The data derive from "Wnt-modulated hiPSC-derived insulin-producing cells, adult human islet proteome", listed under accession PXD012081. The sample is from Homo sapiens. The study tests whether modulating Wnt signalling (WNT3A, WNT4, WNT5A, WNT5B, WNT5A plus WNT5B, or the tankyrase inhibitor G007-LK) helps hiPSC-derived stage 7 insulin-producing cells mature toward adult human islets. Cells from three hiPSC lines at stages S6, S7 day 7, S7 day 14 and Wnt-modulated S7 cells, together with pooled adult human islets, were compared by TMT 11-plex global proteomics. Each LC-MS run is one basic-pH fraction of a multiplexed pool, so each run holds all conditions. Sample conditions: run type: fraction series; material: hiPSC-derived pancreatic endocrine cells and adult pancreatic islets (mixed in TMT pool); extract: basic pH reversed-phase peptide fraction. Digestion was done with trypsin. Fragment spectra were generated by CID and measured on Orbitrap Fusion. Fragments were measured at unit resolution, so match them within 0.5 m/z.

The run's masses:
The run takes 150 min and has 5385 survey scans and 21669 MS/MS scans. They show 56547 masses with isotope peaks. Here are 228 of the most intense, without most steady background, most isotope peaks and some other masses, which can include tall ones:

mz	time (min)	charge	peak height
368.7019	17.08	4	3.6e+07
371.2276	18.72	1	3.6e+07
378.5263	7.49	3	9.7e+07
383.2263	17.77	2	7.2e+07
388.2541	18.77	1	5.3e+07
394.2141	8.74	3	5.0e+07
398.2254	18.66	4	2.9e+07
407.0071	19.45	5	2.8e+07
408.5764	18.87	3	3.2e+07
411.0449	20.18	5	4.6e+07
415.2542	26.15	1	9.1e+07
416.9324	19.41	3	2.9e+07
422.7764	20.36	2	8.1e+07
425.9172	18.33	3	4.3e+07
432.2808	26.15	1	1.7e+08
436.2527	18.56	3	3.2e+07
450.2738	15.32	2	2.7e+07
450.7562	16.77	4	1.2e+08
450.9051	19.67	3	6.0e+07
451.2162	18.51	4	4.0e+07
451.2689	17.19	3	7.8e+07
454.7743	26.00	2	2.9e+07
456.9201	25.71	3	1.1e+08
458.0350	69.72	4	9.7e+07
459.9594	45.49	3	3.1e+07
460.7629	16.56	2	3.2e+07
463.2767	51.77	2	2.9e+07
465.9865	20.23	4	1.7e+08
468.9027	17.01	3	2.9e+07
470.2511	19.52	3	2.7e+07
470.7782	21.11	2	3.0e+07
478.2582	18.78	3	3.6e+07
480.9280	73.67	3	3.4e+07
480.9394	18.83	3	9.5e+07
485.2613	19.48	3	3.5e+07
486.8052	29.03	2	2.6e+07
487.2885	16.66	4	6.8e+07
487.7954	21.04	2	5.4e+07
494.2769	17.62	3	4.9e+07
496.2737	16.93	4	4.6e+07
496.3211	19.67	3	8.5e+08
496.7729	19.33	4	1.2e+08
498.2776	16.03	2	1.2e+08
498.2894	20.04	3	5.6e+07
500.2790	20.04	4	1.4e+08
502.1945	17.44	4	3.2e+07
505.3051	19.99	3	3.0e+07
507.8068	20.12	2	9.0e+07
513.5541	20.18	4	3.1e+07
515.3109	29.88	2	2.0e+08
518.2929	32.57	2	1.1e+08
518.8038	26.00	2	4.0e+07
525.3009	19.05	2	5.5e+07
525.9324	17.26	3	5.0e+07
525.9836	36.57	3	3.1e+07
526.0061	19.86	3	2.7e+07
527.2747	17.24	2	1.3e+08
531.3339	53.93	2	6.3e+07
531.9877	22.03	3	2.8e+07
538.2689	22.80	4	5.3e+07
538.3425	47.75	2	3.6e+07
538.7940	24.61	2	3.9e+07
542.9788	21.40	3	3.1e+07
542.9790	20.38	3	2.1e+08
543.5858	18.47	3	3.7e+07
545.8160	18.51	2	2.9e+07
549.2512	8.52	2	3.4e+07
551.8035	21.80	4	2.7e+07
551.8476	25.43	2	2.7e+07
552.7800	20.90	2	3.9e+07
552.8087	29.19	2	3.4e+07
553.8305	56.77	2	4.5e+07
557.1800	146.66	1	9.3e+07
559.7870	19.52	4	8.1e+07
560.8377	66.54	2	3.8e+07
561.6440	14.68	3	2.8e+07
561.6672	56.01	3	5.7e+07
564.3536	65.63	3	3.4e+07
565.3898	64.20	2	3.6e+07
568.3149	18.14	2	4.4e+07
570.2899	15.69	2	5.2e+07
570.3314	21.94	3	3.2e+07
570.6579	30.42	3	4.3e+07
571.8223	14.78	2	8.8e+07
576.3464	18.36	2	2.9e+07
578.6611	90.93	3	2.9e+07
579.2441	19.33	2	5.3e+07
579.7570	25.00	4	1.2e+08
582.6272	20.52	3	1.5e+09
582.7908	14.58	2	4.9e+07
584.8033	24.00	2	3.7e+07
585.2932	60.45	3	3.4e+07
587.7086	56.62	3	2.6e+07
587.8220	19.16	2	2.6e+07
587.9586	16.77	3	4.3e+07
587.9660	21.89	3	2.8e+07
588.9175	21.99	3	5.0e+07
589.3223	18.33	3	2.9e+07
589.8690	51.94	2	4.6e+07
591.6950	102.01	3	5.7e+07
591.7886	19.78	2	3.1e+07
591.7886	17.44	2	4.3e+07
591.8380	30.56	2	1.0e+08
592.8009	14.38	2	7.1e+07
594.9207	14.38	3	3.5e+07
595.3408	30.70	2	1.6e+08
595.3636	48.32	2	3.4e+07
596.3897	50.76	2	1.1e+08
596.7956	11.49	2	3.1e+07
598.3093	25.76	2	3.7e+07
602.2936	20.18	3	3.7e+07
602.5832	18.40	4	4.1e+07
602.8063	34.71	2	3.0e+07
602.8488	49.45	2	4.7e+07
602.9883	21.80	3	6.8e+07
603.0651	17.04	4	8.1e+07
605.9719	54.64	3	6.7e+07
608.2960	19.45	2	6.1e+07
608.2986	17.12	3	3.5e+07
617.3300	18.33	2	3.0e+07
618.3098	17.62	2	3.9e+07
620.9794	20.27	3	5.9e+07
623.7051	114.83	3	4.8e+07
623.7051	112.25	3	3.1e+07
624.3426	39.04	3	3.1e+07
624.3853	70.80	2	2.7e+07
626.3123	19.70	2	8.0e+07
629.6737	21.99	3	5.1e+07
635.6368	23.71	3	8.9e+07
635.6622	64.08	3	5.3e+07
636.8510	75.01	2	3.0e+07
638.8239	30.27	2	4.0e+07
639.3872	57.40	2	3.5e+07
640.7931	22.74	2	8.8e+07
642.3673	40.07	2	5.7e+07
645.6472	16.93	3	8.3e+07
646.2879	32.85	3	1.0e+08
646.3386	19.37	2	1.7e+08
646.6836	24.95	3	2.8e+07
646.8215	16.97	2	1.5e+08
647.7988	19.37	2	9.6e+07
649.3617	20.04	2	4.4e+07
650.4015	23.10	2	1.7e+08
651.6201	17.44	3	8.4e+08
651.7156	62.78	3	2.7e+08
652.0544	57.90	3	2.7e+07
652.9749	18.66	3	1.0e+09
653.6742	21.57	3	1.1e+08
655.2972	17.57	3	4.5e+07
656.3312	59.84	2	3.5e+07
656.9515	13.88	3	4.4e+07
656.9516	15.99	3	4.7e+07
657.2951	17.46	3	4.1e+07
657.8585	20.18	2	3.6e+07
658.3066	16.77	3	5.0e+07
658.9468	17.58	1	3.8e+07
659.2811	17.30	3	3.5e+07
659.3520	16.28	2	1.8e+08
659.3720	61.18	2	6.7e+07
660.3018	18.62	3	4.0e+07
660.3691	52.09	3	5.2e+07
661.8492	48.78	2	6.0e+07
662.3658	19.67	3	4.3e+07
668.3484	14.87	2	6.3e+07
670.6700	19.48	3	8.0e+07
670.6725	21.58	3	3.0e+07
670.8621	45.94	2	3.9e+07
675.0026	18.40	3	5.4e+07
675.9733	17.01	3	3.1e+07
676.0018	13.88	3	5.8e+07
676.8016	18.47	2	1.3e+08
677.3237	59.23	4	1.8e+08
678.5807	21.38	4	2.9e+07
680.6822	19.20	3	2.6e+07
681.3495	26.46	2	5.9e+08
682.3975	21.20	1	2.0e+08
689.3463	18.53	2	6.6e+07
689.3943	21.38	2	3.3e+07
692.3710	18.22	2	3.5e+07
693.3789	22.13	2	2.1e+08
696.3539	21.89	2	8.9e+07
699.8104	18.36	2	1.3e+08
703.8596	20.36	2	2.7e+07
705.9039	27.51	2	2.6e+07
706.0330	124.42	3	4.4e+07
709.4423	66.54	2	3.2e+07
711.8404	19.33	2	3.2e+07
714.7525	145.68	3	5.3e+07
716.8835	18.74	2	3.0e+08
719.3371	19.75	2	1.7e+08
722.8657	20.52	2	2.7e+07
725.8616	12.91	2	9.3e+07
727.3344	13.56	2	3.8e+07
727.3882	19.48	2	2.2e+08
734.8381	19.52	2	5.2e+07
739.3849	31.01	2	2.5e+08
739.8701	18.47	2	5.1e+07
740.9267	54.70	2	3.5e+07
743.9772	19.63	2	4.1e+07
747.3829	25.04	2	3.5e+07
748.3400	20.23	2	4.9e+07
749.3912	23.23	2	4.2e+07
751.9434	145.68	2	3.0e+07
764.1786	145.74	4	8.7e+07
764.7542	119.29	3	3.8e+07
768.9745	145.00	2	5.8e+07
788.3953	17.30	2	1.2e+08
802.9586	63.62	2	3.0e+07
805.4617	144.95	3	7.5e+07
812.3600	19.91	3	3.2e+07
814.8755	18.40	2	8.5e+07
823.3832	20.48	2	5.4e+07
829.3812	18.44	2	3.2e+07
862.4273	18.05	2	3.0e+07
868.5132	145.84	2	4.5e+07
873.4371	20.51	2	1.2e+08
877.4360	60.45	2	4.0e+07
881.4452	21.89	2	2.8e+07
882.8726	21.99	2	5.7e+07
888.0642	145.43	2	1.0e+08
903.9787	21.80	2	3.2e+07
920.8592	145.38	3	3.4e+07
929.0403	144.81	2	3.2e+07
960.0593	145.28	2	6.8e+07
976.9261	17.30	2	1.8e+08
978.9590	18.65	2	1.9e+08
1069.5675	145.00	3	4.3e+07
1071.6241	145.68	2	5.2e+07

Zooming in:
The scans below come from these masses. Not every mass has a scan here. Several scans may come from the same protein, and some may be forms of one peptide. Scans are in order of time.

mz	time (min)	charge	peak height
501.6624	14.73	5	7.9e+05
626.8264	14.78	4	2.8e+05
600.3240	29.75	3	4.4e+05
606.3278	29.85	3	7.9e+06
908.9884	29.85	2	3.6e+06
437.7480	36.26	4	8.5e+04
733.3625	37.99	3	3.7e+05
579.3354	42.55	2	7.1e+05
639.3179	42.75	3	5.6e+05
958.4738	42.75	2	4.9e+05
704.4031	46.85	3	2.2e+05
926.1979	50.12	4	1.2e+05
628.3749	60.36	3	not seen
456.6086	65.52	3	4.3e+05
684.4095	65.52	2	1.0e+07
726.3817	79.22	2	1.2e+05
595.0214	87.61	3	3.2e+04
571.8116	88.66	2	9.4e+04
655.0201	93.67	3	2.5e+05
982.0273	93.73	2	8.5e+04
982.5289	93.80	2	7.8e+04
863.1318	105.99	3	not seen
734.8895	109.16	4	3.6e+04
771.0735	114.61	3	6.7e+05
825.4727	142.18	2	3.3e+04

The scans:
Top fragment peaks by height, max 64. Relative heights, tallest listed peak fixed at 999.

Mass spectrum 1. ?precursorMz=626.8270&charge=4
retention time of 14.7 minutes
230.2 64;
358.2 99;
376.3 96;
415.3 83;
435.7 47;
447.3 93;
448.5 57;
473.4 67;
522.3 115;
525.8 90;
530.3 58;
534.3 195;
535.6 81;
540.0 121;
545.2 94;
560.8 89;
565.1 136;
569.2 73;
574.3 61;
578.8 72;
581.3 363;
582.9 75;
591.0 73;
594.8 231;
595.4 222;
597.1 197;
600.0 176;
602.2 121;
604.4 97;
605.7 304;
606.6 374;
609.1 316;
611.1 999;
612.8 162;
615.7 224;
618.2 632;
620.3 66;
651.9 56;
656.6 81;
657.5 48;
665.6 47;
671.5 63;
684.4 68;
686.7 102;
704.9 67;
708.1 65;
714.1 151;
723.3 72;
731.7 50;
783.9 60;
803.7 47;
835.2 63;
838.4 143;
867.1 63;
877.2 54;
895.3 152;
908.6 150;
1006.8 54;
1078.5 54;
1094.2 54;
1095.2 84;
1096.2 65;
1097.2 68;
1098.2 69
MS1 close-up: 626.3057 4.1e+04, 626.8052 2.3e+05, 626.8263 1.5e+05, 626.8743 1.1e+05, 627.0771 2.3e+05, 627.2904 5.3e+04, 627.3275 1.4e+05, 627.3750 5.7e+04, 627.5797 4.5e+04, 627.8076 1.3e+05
Peak identities: 376.3 = y1 | 447.3 = y2 | 534.3 = y3 | 671.5 = y4 | 415.3 = y6^2 | 714.1 = y14^2 | 594.8 = y17^3 | 609.1 = b3 | 723.3 = b4 | 435.7 = b5^2 | 1078.5 = b7 | 597.1 = b8^2 | 731.7 = b12^2 | 838.4 = b15^2 | 867.1 = b16^2 | 358.2 = y1-H2O | 908.6 = b17-H2O^2 | 581.3 = a3 | 522.3 = y15^3 or y9^2
Ranking:
1. [+229.1629]-HELNM[+15.9949]AHNAGAAAAAGTHSAK[+229.1629], 0.99

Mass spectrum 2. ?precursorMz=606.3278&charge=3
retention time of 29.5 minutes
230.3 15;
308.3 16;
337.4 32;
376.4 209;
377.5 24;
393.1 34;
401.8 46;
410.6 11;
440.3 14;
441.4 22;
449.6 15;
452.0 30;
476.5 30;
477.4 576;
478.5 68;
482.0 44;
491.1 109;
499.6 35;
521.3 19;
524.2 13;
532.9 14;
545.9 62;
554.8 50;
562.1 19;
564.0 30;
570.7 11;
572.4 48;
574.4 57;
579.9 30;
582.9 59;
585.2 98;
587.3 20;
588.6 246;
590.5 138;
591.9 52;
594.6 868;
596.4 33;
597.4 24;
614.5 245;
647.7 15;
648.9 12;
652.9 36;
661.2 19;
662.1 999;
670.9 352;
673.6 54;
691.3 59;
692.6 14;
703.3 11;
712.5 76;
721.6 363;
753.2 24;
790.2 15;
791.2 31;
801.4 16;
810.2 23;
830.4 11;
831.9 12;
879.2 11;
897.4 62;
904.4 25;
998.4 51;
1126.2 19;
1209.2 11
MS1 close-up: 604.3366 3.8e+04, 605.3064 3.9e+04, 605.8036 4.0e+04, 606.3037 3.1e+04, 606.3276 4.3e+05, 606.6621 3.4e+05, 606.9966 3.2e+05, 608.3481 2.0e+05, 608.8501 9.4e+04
Peak identities: 376.4 = y1 | 477.4 = y2 | 590.5 = y3 | 691.3 = y4 | 393.1 = b1 | 753.2 = b5 | 810.2 = b6 | 897.4 = b7 | 998.4 = b8 | 564.0 = b9^2 | 614.5 = b10^2 | 670.9 = b11^2 | 721.6 = b12^2 | 572.4 = y3-H2O | 673.6 = y4-H2O | 588.6 = y9-H2O^2 | 554.8 = b9-H2O^2 | 662.1 = b11-H2O^2 | 596.4 = a4 | 491.1 = b8-H2O^2 or b8-NH3^2 | 377.5 = y1 iso1 | 478.5 = y2 iso1
Ranking:
1. [+229.1629]-YSGSEGSTQTLTK[+229.1629], 0.99

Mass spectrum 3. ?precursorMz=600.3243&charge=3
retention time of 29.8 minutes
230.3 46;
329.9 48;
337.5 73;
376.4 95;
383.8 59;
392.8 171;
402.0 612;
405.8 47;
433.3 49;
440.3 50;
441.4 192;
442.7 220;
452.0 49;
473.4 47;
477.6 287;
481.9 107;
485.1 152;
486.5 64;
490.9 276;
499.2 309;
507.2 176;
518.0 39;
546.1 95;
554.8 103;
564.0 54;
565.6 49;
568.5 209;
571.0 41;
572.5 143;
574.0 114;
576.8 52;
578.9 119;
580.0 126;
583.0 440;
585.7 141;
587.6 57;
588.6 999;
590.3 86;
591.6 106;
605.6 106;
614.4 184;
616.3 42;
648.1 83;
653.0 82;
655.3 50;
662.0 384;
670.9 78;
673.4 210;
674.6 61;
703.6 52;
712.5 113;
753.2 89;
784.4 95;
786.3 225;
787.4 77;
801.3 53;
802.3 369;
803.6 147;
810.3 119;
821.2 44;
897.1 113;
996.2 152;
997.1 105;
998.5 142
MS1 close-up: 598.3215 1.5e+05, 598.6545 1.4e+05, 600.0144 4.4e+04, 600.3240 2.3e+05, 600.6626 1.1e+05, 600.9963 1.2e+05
Peak identities: nothing assigned
Ranking: unassigned

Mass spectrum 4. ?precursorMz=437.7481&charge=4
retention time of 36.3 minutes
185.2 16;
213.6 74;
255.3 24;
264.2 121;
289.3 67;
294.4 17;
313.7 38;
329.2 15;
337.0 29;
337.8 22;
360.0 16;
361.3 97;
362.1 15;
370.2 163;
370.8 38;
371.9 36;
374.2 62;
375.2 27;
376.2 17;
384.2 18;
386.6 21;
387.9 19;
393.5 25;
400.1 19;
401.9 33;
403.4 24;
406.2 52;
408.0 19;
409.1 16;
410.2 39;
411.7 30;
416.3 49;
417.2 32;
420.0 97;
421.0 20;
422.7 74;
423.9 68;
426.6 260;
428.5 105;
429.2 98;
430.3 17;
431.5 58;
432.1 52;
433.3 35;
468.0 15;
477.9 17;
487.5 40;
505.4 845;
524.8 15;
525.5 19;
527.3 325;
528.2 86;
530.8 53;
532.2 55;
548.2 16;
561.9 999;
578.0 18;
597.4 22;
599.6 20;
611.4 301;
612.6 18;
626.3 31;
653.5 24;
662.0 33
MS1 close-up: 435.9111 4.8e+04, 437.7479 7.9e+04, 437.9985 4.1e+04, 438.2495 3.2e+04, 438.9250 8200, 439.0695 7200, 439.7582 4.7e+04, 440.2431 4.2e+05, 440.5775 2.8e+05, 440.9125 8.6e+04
Peak identities: 289.3 = y2 | 426.6 = y3 | 527.3 = y4 | 264.2 = y4^2 | 370.2 = y6^2 | 505.4 = b4^2 | 561.9 = b5^2 | 611.4 = b6^2 | 662.0 = b7^2 | 361.3 = y6-H2O^2 | 528.2 = y4 iso1
Ranking:
1. [+229.1629]-K[+229.1629]C[+57.0215]FDLVTHNR, 0.99

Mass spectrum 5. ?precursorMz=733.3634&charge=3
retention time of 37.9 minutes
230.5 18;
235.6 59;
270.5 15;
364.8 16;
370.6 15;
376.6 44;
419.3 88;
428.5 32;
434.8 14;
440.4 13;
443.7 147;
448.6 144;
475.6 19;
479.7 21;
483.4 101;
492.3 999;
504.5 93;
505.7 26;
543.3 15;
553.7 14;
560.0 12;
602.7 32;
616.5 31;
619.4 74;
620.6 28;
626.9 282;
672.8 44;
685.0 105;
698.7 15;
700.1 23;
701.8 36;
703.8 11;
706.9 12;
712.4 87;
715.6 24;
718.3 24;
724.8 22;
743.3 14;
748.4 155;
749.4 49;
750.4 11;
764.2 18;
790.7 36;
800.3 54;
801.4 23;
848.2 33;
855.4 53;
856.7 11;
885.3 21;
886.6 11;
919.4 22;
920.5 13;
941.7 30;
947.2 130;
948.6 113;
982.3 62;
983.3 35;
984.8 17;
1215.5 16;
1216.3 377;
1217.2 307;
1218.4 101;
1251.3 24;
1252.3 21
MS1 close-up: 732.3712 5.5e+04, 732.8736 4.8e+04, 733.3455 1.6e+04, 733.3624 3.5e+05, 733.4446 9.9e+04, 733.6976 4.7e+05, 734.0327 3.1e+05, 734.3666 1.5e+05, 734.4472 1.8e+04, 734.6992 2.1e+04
Peak identities: 504.5 = y2 | 619.4 = y3 | 748.4 = y4 | 885.3 = y5 | 443.7 = y5^2 | 700.1 = y10^2 | 941.7 = y15^2 | 800.3 = b6 | 947.2 = b7 | 1216.3 = b10 | 685.0 = b15^3 | 505.7 = y2 iso1 | 749.4 = y4 iso1 | 801.4 = b6 iso1 | 1217.2 = b10 iso1
Ranking:
1. [+229.1629]-SPEEAGFPGDPHEDK[+229.1629]Q, 0.99

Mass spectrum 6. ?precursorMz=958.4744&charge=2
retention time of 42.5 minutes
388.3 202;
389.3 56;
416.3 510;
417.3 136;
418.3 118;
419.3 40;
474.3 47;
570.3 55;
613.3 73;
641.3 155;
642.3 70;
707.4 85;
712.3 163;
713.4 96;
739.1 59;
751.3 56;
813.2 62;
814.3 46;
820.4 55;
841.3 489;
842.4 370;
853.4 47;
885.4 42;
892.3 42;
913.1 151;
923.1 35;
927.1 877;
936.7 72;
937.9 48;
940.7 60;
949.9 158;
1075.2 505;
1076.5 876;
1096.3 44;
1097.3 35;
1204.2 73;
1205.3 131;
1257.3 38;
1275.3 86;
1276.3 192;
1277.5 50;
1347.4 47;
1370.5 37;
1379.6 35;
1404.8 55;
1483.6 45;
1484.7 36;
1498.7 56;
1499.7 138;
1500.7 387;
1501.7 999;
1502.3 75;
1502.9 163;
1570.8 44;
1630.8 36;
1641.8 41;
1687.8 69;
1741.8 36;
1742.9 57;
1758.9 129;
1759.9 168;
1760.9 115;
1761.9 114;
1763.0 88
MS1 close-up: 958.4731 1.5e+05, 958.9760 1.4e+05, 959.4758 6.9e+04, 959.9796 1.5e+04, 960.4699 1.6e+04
Peak identities: 820.4 = y7 | 1075.2 = y10 | 1275.3 = y12 | 1500.7 = y15 | 416.3 = b2 | 570.3 = b4 | 641.3 = b5 | 712.3 = b6 | 841.3 = b7 | 1498.7 = b13 | 1741.8 = b16 | 1483.6 = y15-NH3 | 388.3 = a2 | 613.3 = a5 | 417.3 = b2 iso1 | 713.4 = b6 iso1 | 1484.7 = y15-NH3 iso1
Ranking:
1. [+229.1629]-GEPGAAEPSAC[+57.0215]LEAATR, 0.99

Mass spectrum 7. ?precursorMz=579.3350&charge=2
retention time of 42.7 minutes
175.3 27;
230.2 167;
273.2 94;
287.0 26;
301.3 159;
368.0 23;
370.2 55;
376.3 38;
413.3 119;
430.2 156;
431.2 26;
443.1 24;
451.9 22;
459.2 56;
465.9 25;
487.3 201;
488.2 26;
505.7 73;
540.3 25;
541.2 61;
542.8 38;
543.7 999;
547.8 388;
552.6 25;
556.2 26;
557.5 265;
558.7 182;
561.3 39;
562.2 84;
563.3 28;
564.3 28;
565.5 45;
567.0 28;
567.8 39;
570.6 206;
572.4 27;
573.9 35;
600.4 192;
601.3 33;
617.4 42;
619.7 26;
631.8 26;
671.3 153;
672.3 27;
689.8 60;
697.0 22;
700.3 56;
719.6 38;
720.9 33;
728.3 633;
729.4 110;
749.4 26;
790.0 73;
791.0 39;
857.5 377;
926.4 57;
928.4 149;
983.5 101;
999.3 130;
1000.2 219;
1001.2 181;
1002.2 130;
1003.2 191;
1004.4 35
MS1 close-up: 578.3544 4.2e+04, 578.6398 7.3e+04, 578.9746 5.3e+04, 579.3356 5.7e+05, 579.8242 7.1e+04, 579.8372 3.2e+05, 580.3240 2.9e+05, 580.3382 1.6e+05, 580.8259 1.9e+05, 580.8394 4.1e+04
Peak identities: 430.2 = y4 | 671.3 = y6 | 857.5 = y7 | 301.3 = b1 | 487.3 = b2 | 600.4 = b3 | 728.3 = b4 | 983.5 = b7 | 413.3 = y4-NH3 | 540.3 = y5-H2O | 541.2 = y5-NH3 | 273.2 = a1 | 459.2 = a2 | 572.4 = a3 | 570.6 = prec-H2O^2 | 431.2 = y4 iso1 | 488.2 = b2 iso1 | 601.3 = b3 iso1 | 672.3 = y6 iso1 | 729.4 = b4 iso1
Ranking:
1. [+229.1629]-AWLQPTGR, 0.99

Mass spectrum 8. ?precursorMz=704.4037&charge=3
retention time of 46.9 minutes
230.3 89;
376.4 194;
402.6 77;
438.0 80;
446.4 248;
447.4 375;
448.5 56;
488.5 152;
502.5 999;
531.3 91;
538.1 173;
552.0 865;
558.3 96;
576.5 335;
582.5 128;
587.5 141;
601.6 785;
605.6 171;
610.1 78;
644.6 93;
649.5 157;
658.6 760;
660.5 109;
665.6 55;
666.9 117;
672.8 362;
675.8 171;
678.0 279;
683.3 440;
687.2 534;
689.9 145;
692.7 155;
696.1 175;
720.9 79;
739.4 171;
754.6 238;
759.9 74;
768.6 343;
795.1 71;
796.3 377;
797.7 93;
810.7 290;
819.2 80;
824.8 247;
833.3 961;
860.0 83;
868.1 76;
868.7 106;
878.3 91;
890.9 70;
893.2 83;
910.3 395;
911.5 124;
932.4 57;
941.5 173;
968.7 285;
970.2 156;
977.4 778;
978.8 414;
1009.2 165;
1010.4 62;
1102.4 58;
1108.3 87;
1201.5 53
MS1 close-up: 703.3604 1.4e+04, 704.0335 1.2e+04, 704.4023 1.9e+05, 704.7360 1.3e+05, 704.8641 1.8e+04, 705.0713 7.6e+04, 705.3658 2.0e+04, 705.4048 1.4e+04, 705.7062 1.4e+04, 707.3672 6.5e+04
Peak identities: 376.4 = y1 | 447.4 = y2 | 576.5 = y3 | 739.4 = y4 | 890.9 = y12^2 | 446.4 = b2 | 402.6 = b3^2 | 438.0 = b4^2 | 502.5 = b5^2 | 552.0 = b6^2 | 601.6 = b7^2 | 658.6 = b8^2 | 687.2 = b9^2 | 768.6 = b10^2 | 833.3 = b11^2 | 868.7 = b12^2 | 649.5 = b8-H2O^2 | 678.0 = b9-H2O^2 | 824.8 = y11-H2O^2 or b11-NH3^2 | 448.5 = y2 iso1
Ranking:
1. [+229.1629]-TDK[+229.1629]AEVVNGYEAK[+229.1629], 0.99

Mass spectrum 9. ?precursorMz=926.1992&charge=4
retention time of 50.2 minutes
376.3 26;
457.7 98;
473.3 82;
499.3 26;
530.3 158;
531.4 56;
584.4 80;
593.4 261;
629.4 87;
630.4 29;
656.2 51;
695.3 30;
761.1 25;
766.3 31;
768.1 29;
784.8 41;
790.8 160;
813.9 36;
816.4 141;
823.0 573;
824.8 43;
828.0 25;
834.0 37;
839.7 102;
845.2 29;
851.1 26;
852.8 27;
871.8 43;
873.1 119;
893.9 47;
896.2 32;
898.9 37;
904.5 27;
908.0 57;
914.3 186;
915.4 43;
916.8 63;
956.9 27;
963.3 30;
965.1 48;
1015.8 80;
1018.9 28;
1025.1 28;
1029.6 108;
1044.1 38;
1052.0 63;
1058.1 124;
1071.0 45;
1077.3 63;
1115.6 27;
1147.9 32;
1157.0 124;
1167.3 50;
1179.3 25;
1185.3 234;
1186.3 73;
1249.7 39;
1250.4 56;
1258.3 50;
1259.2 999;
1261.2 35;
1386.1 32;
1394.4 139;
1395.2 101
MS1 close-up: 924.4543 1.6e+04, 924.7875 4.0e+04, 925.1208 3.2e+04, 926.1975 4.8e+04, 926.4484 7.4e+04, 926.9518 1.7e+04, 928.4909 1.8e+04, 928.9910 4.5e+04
Peak identities: 376.3 = y1 | 473.3 = y2 | 530.3 = y3 | 629.4 = y4 | 914.3 = y7 | 457.7 = y7^2 | 593.4 = y10^2 | 1029.6 = y19^2 | 1058.1 = y28^3 | 816.4 = b6 | 1115.6 = b9 | 823.0 = b12^2 | 908.0 = b14^2 | 1157.0 = b19^2 | 1259.2 = b21^2 | 1394.4 = b24^2 | 1015.8 = y8 or b16^2 | 1185.3 = b20^2 or y10 | 630.4 = y4 iso1 | 915.4 = y7 iso1
Ranking:
1. [+229.1629]-DGEP[+15.9949]GDP[+15.9949]GEDGK[+229.1629]P[+15.9949]GDTGPQGFP[+15.9949]GTP[+15.9949]GDVGPK[+229.1629], 0.70

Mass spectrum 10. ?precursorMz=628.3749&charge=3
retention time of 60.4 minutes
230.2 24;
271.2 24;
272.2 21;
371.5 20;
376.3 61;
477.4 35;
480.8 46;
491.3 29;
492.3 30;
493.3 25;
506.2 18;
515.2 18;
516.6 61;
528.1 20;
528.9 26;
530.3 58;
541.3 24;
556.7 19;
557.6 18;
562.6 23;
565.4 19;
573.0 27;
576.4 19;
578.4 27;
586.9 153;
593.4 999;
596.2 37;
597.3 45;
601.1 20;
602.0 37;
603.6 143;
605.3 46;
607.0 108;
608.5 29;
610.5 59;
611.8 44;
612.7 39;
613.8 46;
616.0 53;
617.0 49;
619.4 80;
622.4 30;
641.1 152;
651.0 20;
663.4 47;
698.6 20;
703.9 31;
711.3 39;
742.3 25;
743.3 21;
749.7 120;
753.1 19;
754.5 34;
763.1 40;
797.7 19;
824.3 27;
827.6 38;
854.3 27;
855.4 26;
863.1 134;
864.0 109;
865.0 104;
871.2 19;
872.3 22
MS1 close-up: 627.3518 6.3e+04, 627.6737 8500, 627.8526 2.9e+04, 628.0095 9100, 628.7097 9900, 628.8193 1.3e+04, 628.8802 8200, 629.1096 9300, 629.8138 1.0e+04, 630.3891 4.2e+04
Peak identities: 376.3 = y1 | 477.4 = y2 | 641.1 = y7^2 | 698.6 = y8^2 | 763.1 = y9^2 | 603.6 = b3 | 586.9 = b6^2
Ranking:
1. [+229.1629]-EEDK[+229.1629]VLAYTK[+229.1629], 0.99

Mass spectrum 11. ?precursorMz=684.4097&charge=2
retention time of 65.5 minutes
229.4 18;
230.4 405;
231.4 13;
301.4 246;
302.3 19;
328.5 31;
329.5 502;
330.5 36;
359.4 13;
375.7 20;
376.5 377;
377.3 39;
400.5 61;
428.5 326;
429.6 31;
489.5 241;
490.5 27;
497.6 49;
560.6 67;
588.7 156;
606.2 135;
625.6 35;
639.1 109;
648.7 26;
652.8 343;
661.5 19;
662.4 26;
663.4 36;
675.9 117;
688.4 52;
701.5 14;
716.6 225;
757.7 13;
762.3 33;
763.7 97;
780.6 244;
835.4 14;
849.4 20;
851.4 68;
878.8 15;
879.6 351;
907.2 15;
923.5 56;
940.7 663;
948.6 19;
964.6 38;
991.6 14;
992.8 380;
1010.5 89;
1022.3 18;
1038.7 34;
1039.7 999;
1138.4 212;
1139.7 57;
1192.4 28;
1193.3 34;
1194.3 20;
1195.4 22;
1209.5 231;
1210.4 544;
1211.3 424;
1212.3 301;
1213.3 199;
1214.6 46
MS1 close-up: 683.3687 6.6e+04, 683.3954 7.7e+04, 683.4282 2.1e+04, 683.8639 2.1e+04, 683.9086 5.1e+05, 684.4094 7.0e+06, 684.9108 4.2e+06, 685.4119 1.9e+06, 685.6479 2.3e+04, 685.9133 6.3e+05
Peak identities: 376.5 = y1 | 489.5 = y2 | 780.6 = y4 | 940.7 = y5 | 1039.7 = y6 | 329.5 = b1 | 428.5 = b2 | 588.7 = b3 | 716.6 = b4 | 879.6 = b5 | 992.8 = b6 | 359.4 = y1-NH3 | 763.7 = y4-NH3 | 301.4 = a1 | 400.5 = a2 | 560.6 = a3 | 675.9 = prec-H2O^2 | 377.3 = y1 iso1 | 429.6 = b2 iso1 | 490.5 = y2 iso1
Ranking:
1. [+229.1629]-VVC[+57.0215]QYLK[+229.1629], 0.99

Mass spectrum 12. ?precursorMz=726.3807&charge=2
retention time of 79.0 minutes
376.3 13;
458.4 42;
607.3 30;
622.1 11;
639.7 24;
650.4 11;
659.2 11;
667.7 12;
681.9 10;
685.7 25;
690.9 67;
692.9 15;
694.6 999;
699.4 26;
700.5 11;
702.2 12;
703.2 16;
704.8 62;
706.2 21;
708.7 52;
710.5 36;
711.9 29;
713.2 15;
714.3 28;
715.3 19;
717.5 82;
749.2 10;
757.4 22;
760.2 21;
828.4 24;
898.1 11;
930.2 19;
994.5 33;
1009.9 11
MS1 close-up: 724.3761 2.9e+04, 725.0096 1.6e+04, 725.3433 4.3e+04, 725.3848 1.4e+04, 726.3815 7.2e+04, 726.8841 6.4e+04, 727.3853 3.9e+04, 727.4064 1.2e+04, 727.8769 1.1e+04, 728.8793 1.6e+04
Peak identities: 994.5 = y8 | 458.4 = b2 | 717.5 = prec-H2O^2
Ranking:
1. [+229.1629]-LDLMM[+15.9949]NVNTR, 0.45
2. [+229.1629]-LDLM[+15.9949]MNVNTR, 0.15
The peaks do not settle the modification site.

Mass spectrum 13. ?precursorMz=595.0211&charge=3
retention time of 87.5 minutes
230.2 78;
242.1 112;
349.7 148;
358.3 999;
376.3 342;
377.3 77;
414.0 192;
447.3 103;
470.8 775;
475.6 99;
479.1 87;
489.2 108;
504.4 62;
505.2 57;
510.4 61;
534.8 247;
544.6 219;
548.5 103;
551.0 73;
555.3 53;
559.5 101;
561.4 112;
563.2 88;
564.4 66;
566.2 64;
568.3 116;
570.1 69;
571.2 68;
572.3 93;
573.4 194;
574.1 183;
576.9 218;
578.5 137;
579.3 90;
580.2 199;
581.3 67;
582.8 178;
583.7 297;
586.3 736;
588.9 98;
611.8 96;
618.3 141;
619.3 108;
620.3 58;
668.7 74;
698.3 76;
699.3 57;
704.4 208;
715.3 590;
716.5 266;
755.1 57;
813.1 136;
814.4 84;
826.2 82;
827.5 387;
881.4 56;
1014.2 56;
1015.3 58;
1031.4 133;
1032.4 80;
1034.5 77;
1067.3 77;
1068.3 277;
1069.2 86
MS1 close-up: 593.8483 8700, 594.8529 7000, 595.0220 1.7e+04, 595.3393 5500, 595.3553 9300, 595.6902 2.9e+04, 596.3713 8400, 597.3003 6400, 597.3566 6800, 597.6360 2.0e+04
Peak identities: 376.3 = y1 | 447.3 = y2 | 561.4 = y3 | 618.3 = y4 | 715.3 = y5 | 479.1 = y7^2 | 586.3 = b3 | 827.5 = b5 | 470.8 = b6^2 | 534.8 = b7^2 | 583.7 = b8^2 | 611.8 = b9^2 | 704.4 = b11^2 | 698.3 = y5-NH3 | 568.3 = b3-H2O | 358.3 = y5^2 or y1-H2O | 377.3 = y1 iso1 | 716.5 = y5 iso1
Ranking:
1. [+229.1629]-LQN[+0.9840]LQLQPGNAK[+229.1629], 0.80
2. [+229.1629]-LQ[+0.9840]NLQLQPGNAK[+229.1629], 0.15
The peaks do not settle the modification site.

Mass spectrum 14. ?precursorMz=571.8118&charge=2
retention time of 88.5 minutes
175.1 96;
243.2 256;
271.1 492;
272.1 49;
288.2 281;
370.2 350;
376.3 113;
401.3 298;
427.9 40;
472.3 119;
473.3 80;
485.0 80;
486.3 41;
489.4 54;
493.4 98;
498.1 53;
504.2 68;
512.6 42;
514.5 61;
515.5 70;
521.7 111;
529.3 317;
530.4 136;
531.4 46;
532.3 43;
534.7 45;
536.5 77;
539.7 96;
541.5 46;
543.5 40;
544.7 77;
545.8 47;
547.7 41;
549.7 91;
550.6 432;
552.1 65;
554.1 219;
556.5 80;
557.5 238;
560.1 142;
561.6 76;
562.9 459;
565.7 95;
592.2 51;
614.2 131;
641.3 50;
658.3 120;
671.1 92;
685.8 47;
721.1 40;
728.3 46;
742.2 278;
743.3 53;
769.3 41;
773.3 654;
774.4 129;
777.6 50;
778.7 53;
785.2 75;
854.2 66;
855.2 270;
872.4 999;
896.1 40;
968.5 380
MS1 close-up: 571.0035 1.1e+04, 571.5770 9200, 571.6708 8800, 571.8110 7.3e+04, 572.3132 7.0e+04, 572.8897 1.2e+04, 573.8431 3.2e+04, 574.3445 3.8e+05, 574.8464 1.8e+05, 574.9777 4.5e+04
Peak identities: nothing assigned
Ranking: not identified

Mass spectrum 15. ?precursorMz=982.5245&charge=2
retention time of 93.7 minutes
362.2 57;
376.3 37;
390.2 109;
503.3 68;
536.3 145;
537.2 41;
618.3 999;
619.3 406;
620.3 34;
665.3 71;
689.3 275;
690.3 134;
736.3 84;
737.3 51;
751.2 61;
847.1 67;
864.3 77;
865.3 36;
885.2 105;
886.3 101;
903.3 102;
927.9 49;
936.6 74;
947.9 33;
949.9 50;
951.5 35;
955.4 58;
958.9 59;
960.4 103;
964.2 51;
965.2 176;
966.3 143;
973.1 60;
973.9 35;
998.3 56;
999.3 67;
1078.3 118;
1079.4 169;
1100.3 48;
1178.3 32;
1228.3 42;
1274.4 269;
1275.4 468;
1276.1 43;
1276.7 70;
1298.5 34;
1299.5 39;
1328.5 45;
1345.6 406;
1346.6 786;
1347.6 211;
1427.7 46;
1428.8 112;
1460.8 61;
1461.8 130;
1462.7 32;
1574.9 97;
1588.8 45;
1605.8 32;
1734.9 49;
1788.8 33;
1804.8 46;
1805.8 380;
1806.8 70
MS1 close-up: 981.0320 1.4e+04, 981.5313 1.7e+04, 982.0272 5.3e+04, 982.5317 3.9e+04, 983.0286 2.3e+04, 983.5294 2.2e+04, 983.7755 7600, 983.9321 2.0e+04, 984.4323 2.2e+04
Peak identities: 376.3 = y1 | 536.3 = y2 | 665.3 = y3 | 736.3 = y4 | 864.3 = y5 | 965.2 = y6 | 1078.3 = y7 | 1274.4 = y9 | 1345.6 = y10 | 1460.8 = y11 | 390.2 = b1 | 503.3 = b2 | 618.3 = b3 | 689.3 = b4 | 885.2 = b6 | 998.3 = b7 | 1298.5 = b10 | 1427.7 = b11 | 1328.5 = y10-NH3 | 362.2 = a1 | 537.2 = y2 iso1 | 619.3 = b3 iso1 | 690.3 = b4 iso1 | 737.3 = y4 iso1 | 865.3 = y5 iso1
Ranking:
1. [+229.1629]-C[+57.0215]LDAPVLTQAEC[+57.0215]K[+229.1629] at M+1, 0.55
2. [+229.1629]-C[+57.0215]LDAPVLTQ[+0.9840]AEC[+57.0215]K[+229.1629], 0.40
The extra dalton could be deamidation or an isotope peak.

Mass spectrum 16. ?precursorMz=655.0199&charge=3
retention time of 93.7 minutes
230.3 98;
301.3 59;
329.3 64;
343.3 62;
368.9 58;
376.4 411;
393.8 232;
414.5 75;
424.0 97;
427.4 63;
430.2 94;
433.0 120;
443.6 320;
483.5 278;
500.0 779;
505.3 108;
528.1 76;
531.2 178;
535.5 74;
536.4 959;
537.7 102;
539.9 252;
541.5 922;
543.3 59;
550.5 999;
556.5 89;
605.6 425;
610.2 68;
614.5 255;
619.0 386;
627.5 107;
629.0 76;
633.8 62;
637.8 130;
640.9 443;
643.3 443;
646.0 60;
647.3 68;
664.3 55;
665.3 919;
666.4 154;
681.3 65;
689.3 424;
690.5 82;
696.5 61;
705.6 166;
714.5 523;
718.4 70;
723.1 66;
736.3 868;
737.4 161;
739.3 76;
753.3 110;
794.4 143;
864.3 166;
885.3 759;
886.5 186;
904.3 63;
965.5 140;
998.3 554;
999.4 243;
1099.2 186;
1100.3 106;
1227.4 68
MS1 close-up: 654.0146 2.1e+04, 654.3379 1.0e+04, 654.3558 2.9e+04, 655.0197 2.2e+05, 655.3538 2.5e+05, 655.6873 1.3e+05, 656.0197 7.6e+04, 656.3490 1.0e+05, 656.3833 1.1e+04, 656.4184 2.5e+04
Peak identities: 376.4 = y1 | 536.4 = y2 | 665.3 = y3 | 736.3 = y4 | 368.9 = y4^2 | 864.3 = y5 | 433.0 = y5^2 | 965.5 = y6 | 483.5 = y6^2 | 539.9 = y7^2 | 637.8 = y9^2 | 689.3 = b4 | 393.8 = b5^2 | 885.3 = b6 | 443.6 = b6^2 | 998.3 = b7 | 500.0 = b7^2 | 550.5 = b8^2 | 614.5 = b9^2 | 714.5 = b11^2 | 794.4 = b12^2 | 647.3 = y3-H2O | 718.4 = y4-H2O | 629.0 = y9-H2O^2 | 664.3 = y10-H2O^2 | 541.5 = b8-H2O^2 | 605.6 = b9-H2O^2 | 640.9 = b10-H2O^2 | 705.6 = b11-H2O^2 | 666.4 = y3 iso1 | 690.5 = b4 iso1 | 737.4 = y4 iso1 | 999.4 = b7 iso1
Ranking:
1. [+229.1629]-C[+57.0215]LDAPVLTQAEC[+57.0215]K[+229.1629], 0.99

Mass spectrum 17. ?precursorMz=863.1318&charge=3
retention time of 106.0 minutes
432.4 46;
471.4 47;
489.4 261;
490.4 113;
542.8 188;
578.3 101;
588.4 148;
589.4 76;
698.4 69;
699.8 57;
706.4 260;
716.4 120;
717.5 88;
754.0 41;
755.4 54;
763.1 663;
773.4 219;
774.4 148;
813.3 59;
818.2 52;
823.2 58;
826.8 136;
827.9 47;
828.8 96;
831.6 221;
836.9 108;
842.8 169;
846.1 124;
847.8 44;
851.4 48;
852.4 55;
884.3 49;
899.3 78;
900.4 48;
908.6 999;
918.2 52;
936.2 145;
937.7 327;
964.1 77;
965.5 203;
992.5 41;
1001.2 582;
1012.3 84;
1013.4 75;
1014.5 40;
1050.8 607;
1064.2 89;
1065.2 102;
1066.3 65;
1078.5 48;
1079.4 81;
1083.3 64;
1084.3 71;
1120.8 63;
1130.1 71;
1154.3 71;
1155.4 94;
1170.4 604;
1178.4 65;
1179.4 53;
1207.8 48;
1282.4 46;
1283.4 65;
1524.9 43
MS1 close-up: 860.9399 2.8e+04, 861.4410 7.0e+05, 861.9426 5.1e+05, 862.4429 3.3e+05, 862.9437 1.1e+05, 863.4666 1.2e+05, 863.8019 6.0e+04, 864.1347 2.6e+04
Peak identities: 432.4 = y4 | 489.4 = y5 | 588.4 = y6 | 716.4 = y8 | 773.4 = y9 | 852.4 = y17^2 | 813.3 = b5 | 884.3 = b6 | 1012.3 = b7 | 826.8 = b13^2 | 1078.5 = b19^2 | 471.4 = y5-H2O | 755.4 = y9-H2O | 490.4 = y5 iso1
Ranking:
1. [+229.1629]-QVQLDAQAAQQLQYGGAVGTVGR, 0.99

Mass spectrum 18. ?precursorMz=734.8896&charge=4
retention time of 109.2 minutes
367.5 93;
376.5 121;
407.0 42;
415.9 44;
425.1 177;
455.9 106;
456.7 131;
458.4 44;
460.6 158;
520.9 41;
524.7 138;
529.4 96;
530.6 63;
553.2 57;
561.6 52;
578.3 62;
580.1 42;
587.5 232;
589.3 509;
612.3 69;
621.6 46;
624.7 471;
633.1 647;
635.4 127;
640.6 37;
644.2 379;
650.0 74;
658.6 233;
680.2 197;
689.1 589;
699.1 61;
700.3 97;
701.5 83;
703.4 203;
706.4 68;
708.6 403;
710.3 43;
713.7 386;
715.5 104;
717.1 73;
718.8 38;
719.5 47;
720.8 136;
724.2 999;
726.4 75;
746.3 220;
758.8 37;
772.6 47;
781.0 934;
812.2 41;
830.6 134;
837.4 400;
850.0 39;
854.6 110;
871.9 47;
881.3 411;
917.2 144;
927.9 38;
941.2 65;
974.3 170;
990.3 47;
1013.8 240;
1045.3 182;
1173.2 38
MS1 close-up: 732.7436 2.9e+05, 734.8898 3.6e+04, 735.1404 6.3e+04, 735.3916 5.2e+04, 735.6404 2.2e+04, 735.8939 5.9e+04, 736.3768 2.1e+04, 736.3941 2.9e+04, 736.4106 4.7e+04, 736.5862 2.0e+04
Peak identities: 376.5 = y1 | 367.5 = y2^2 | 425.1 = y3^2 | 460.6 = y4^2 | 524.7 = y5^2 | 624.7 = y7^2 | 724.2 = y9^2 | 837.4 = y11^2 | 917.2 = y12^2 | 974.3 = y13^2 | 703.4 = y14^3 | 458.4 = b2 | 529.4 = b3 | 990.3 = b7 | 746.3 = b11^2 | 881.3 = b14^2 | 715.5 = y2-H2O | 680.2 = b10-H2O^2 | 871.9 = b14-H2O^2 | 830.6 = b6 or y3-H2O | 1045.3 = b17^2 or y14-H2O^2
Ranking:
1. [+229.1629]-EVAEATC[+57.0215]NC[+57.0215]LLAQAEQADK[+229.1629]K[+229.1629], 0.99

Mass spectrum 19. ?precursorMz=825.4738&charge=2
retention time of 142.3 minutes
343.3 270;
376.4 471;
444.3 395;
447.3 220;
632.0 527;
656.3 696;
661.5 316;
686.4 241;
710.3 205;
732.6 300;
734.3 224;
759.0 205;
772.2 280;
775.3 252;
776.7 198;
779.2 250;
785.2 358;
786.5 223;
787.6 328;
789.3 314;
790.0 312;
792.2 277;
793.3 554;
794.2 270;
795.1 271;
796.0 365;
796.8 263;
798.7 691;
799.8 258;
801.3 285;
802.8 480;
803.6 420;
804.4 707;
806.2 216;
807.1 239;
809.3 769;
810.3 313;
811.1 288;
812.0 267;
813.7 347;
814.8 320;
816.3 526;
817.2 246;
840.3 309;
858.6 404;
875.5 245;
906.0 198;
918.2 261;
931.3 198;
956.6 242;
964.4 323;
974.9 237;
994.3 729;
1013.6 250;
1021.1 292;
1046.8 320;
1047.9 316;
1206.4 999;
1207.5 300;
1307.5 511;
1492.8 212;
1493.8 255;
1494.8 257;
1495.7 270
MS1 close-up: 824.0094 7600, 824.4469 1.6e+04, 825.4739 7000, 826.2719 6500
Peak identities: 376.4 = y1 | 447.3 = y2 | 661.5 = y4 | 732.6 = y5 | 994.3 = y7 | 1206.4 = y9 | 1307.5 = y10 | 343.3 = b1 | 444.3 = b2 | 656.3 = b4 | 918.2 = b6 | 816.3 = prec-H2O^2 | 1207.5 = y9 iso1
Ranking:
1. [+229.1629]-ITPDMMATLAK[+229.1629], 0.99

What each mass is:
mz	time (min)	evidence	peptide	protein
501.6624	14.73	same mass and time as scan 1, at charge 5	[+229.1629]-HELNM[+15.9949]AHNAGAAAAAGTHSAK[+229.1629]	ARID1B
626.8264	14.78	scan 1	[+229.1629]-HELNM[+15.9949]AHNAGAAAAAGTHSAK[+229.1629]	ARID1B
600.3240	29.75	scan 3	unknown	-
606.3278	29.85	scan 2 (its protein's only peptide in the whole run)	[+229.1629]-YSGSEGSTQTLTK[+229.1629]	S100P (rests on one peptide)
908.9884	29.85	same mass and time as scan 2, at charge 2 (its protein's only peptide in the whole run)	[+229.1629]-YSGSEGSTQTLTK[+229.1629]	S100P (rests on one peptide)
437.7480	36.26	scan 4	[+229.1629]-K[+229.1629]C[+57.0215]FDLVTHNR	ASAP3
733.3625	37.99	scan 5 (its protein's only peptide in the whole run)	[+229.1629]-SPEEAGFPGDPHEDK[+229.1629]Q	PRR15 (rests on one peptide)
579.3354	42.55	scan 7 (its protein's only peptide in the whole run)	[+229.1629]-AWLQPTGR	CARS2 (rests on one peptide)
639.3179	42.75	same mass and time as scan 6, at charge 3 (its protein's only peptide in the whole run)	[+229.1629]-GEPGAAEPSAC[+57.0215]LEAATR	KIAA2013 (rests on one peptide)
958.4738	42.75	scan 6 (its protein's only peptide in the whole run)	[+229.1629]-GEPGAAEPSAC[+57.0215]LEAATR	KIAA2013 (rests on one peptide)
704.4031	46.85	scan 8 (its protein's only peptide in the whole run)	[+229.1629]-TDK[+229.1629]AEVVNGYEAK[+229.1629]	ANKRD13A (rests on one peptide)
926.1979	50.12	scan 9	[+229.1629]-DGEP[+15.9949]GDP[+15.9949]GEDGK[+229.1629]P[+15.9949]GDTGPQGFP[+15.9949]GTP[+15.9949]GDVGPK[+229.1629] (uncertain)	COL18A1, if the peptide is right
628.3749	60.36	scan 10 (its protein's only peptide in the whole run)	[+229.1629]-EEDK[+229.1629]VLAYTK[+229.1629]	SORCS2 (rests on one peptide)
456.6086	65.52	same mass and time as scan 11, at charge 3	[+229.1629]-VVC[+57.0215]QYLK[+229.1629]	PRCP
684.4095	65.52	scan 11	[+229.1629]-VVC[+57.0215]QYLK[+229.1629]	PRCP
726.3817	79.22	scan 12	[+229.1629]-LDLMM[+15.9949]NVNTR (only a guess)	HSDL2, if the peptide is right
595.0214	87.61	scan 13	[+229.1629]-LQN[+0.9840]LQLQPGNAK[+229.1629] (site uncertain)	SCP2
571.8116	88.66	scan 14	unknown	-
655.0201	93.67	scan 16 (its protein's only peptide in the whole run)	[+229.1629]-C[+57.0215]LDAPVLTQAEC[+57.0215]K[+229.1629]	PRSS3 (rests on one peptide)
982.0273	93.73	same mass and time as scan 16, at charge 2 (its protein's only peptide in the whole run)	[+229.1629]-C[+57.0215]LDAPVLTQAEC[+57.0215]K[+229.1629]	PRSS3 (rests on one peptide)
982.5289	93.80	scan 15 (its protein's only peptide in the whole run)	[+229.1629]-C[+57.0215]LDAPVLTQAEC[+57.0215]K[+229.1629] at M+1 (uncertain)	PRSS3 (rests on one peptide)
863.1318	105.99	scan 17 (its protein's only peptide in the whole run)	[+229.1629]-QVQLDAQAAQQLQYGGAVGTVGR	TOLLIP (rests on one peptide)
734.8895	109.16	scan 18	[+229.1629]-EVAEATC[+57.0215]NC[+57.0215]LLAQAEQADK[+229.1629]K[+229.1629]	LIN54
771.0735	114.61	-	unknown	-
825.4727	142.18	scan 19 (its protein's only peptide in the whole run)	[+229.1629]-ITPDMMATLAK[+229.1629]	NFRKB (rests on one peptide)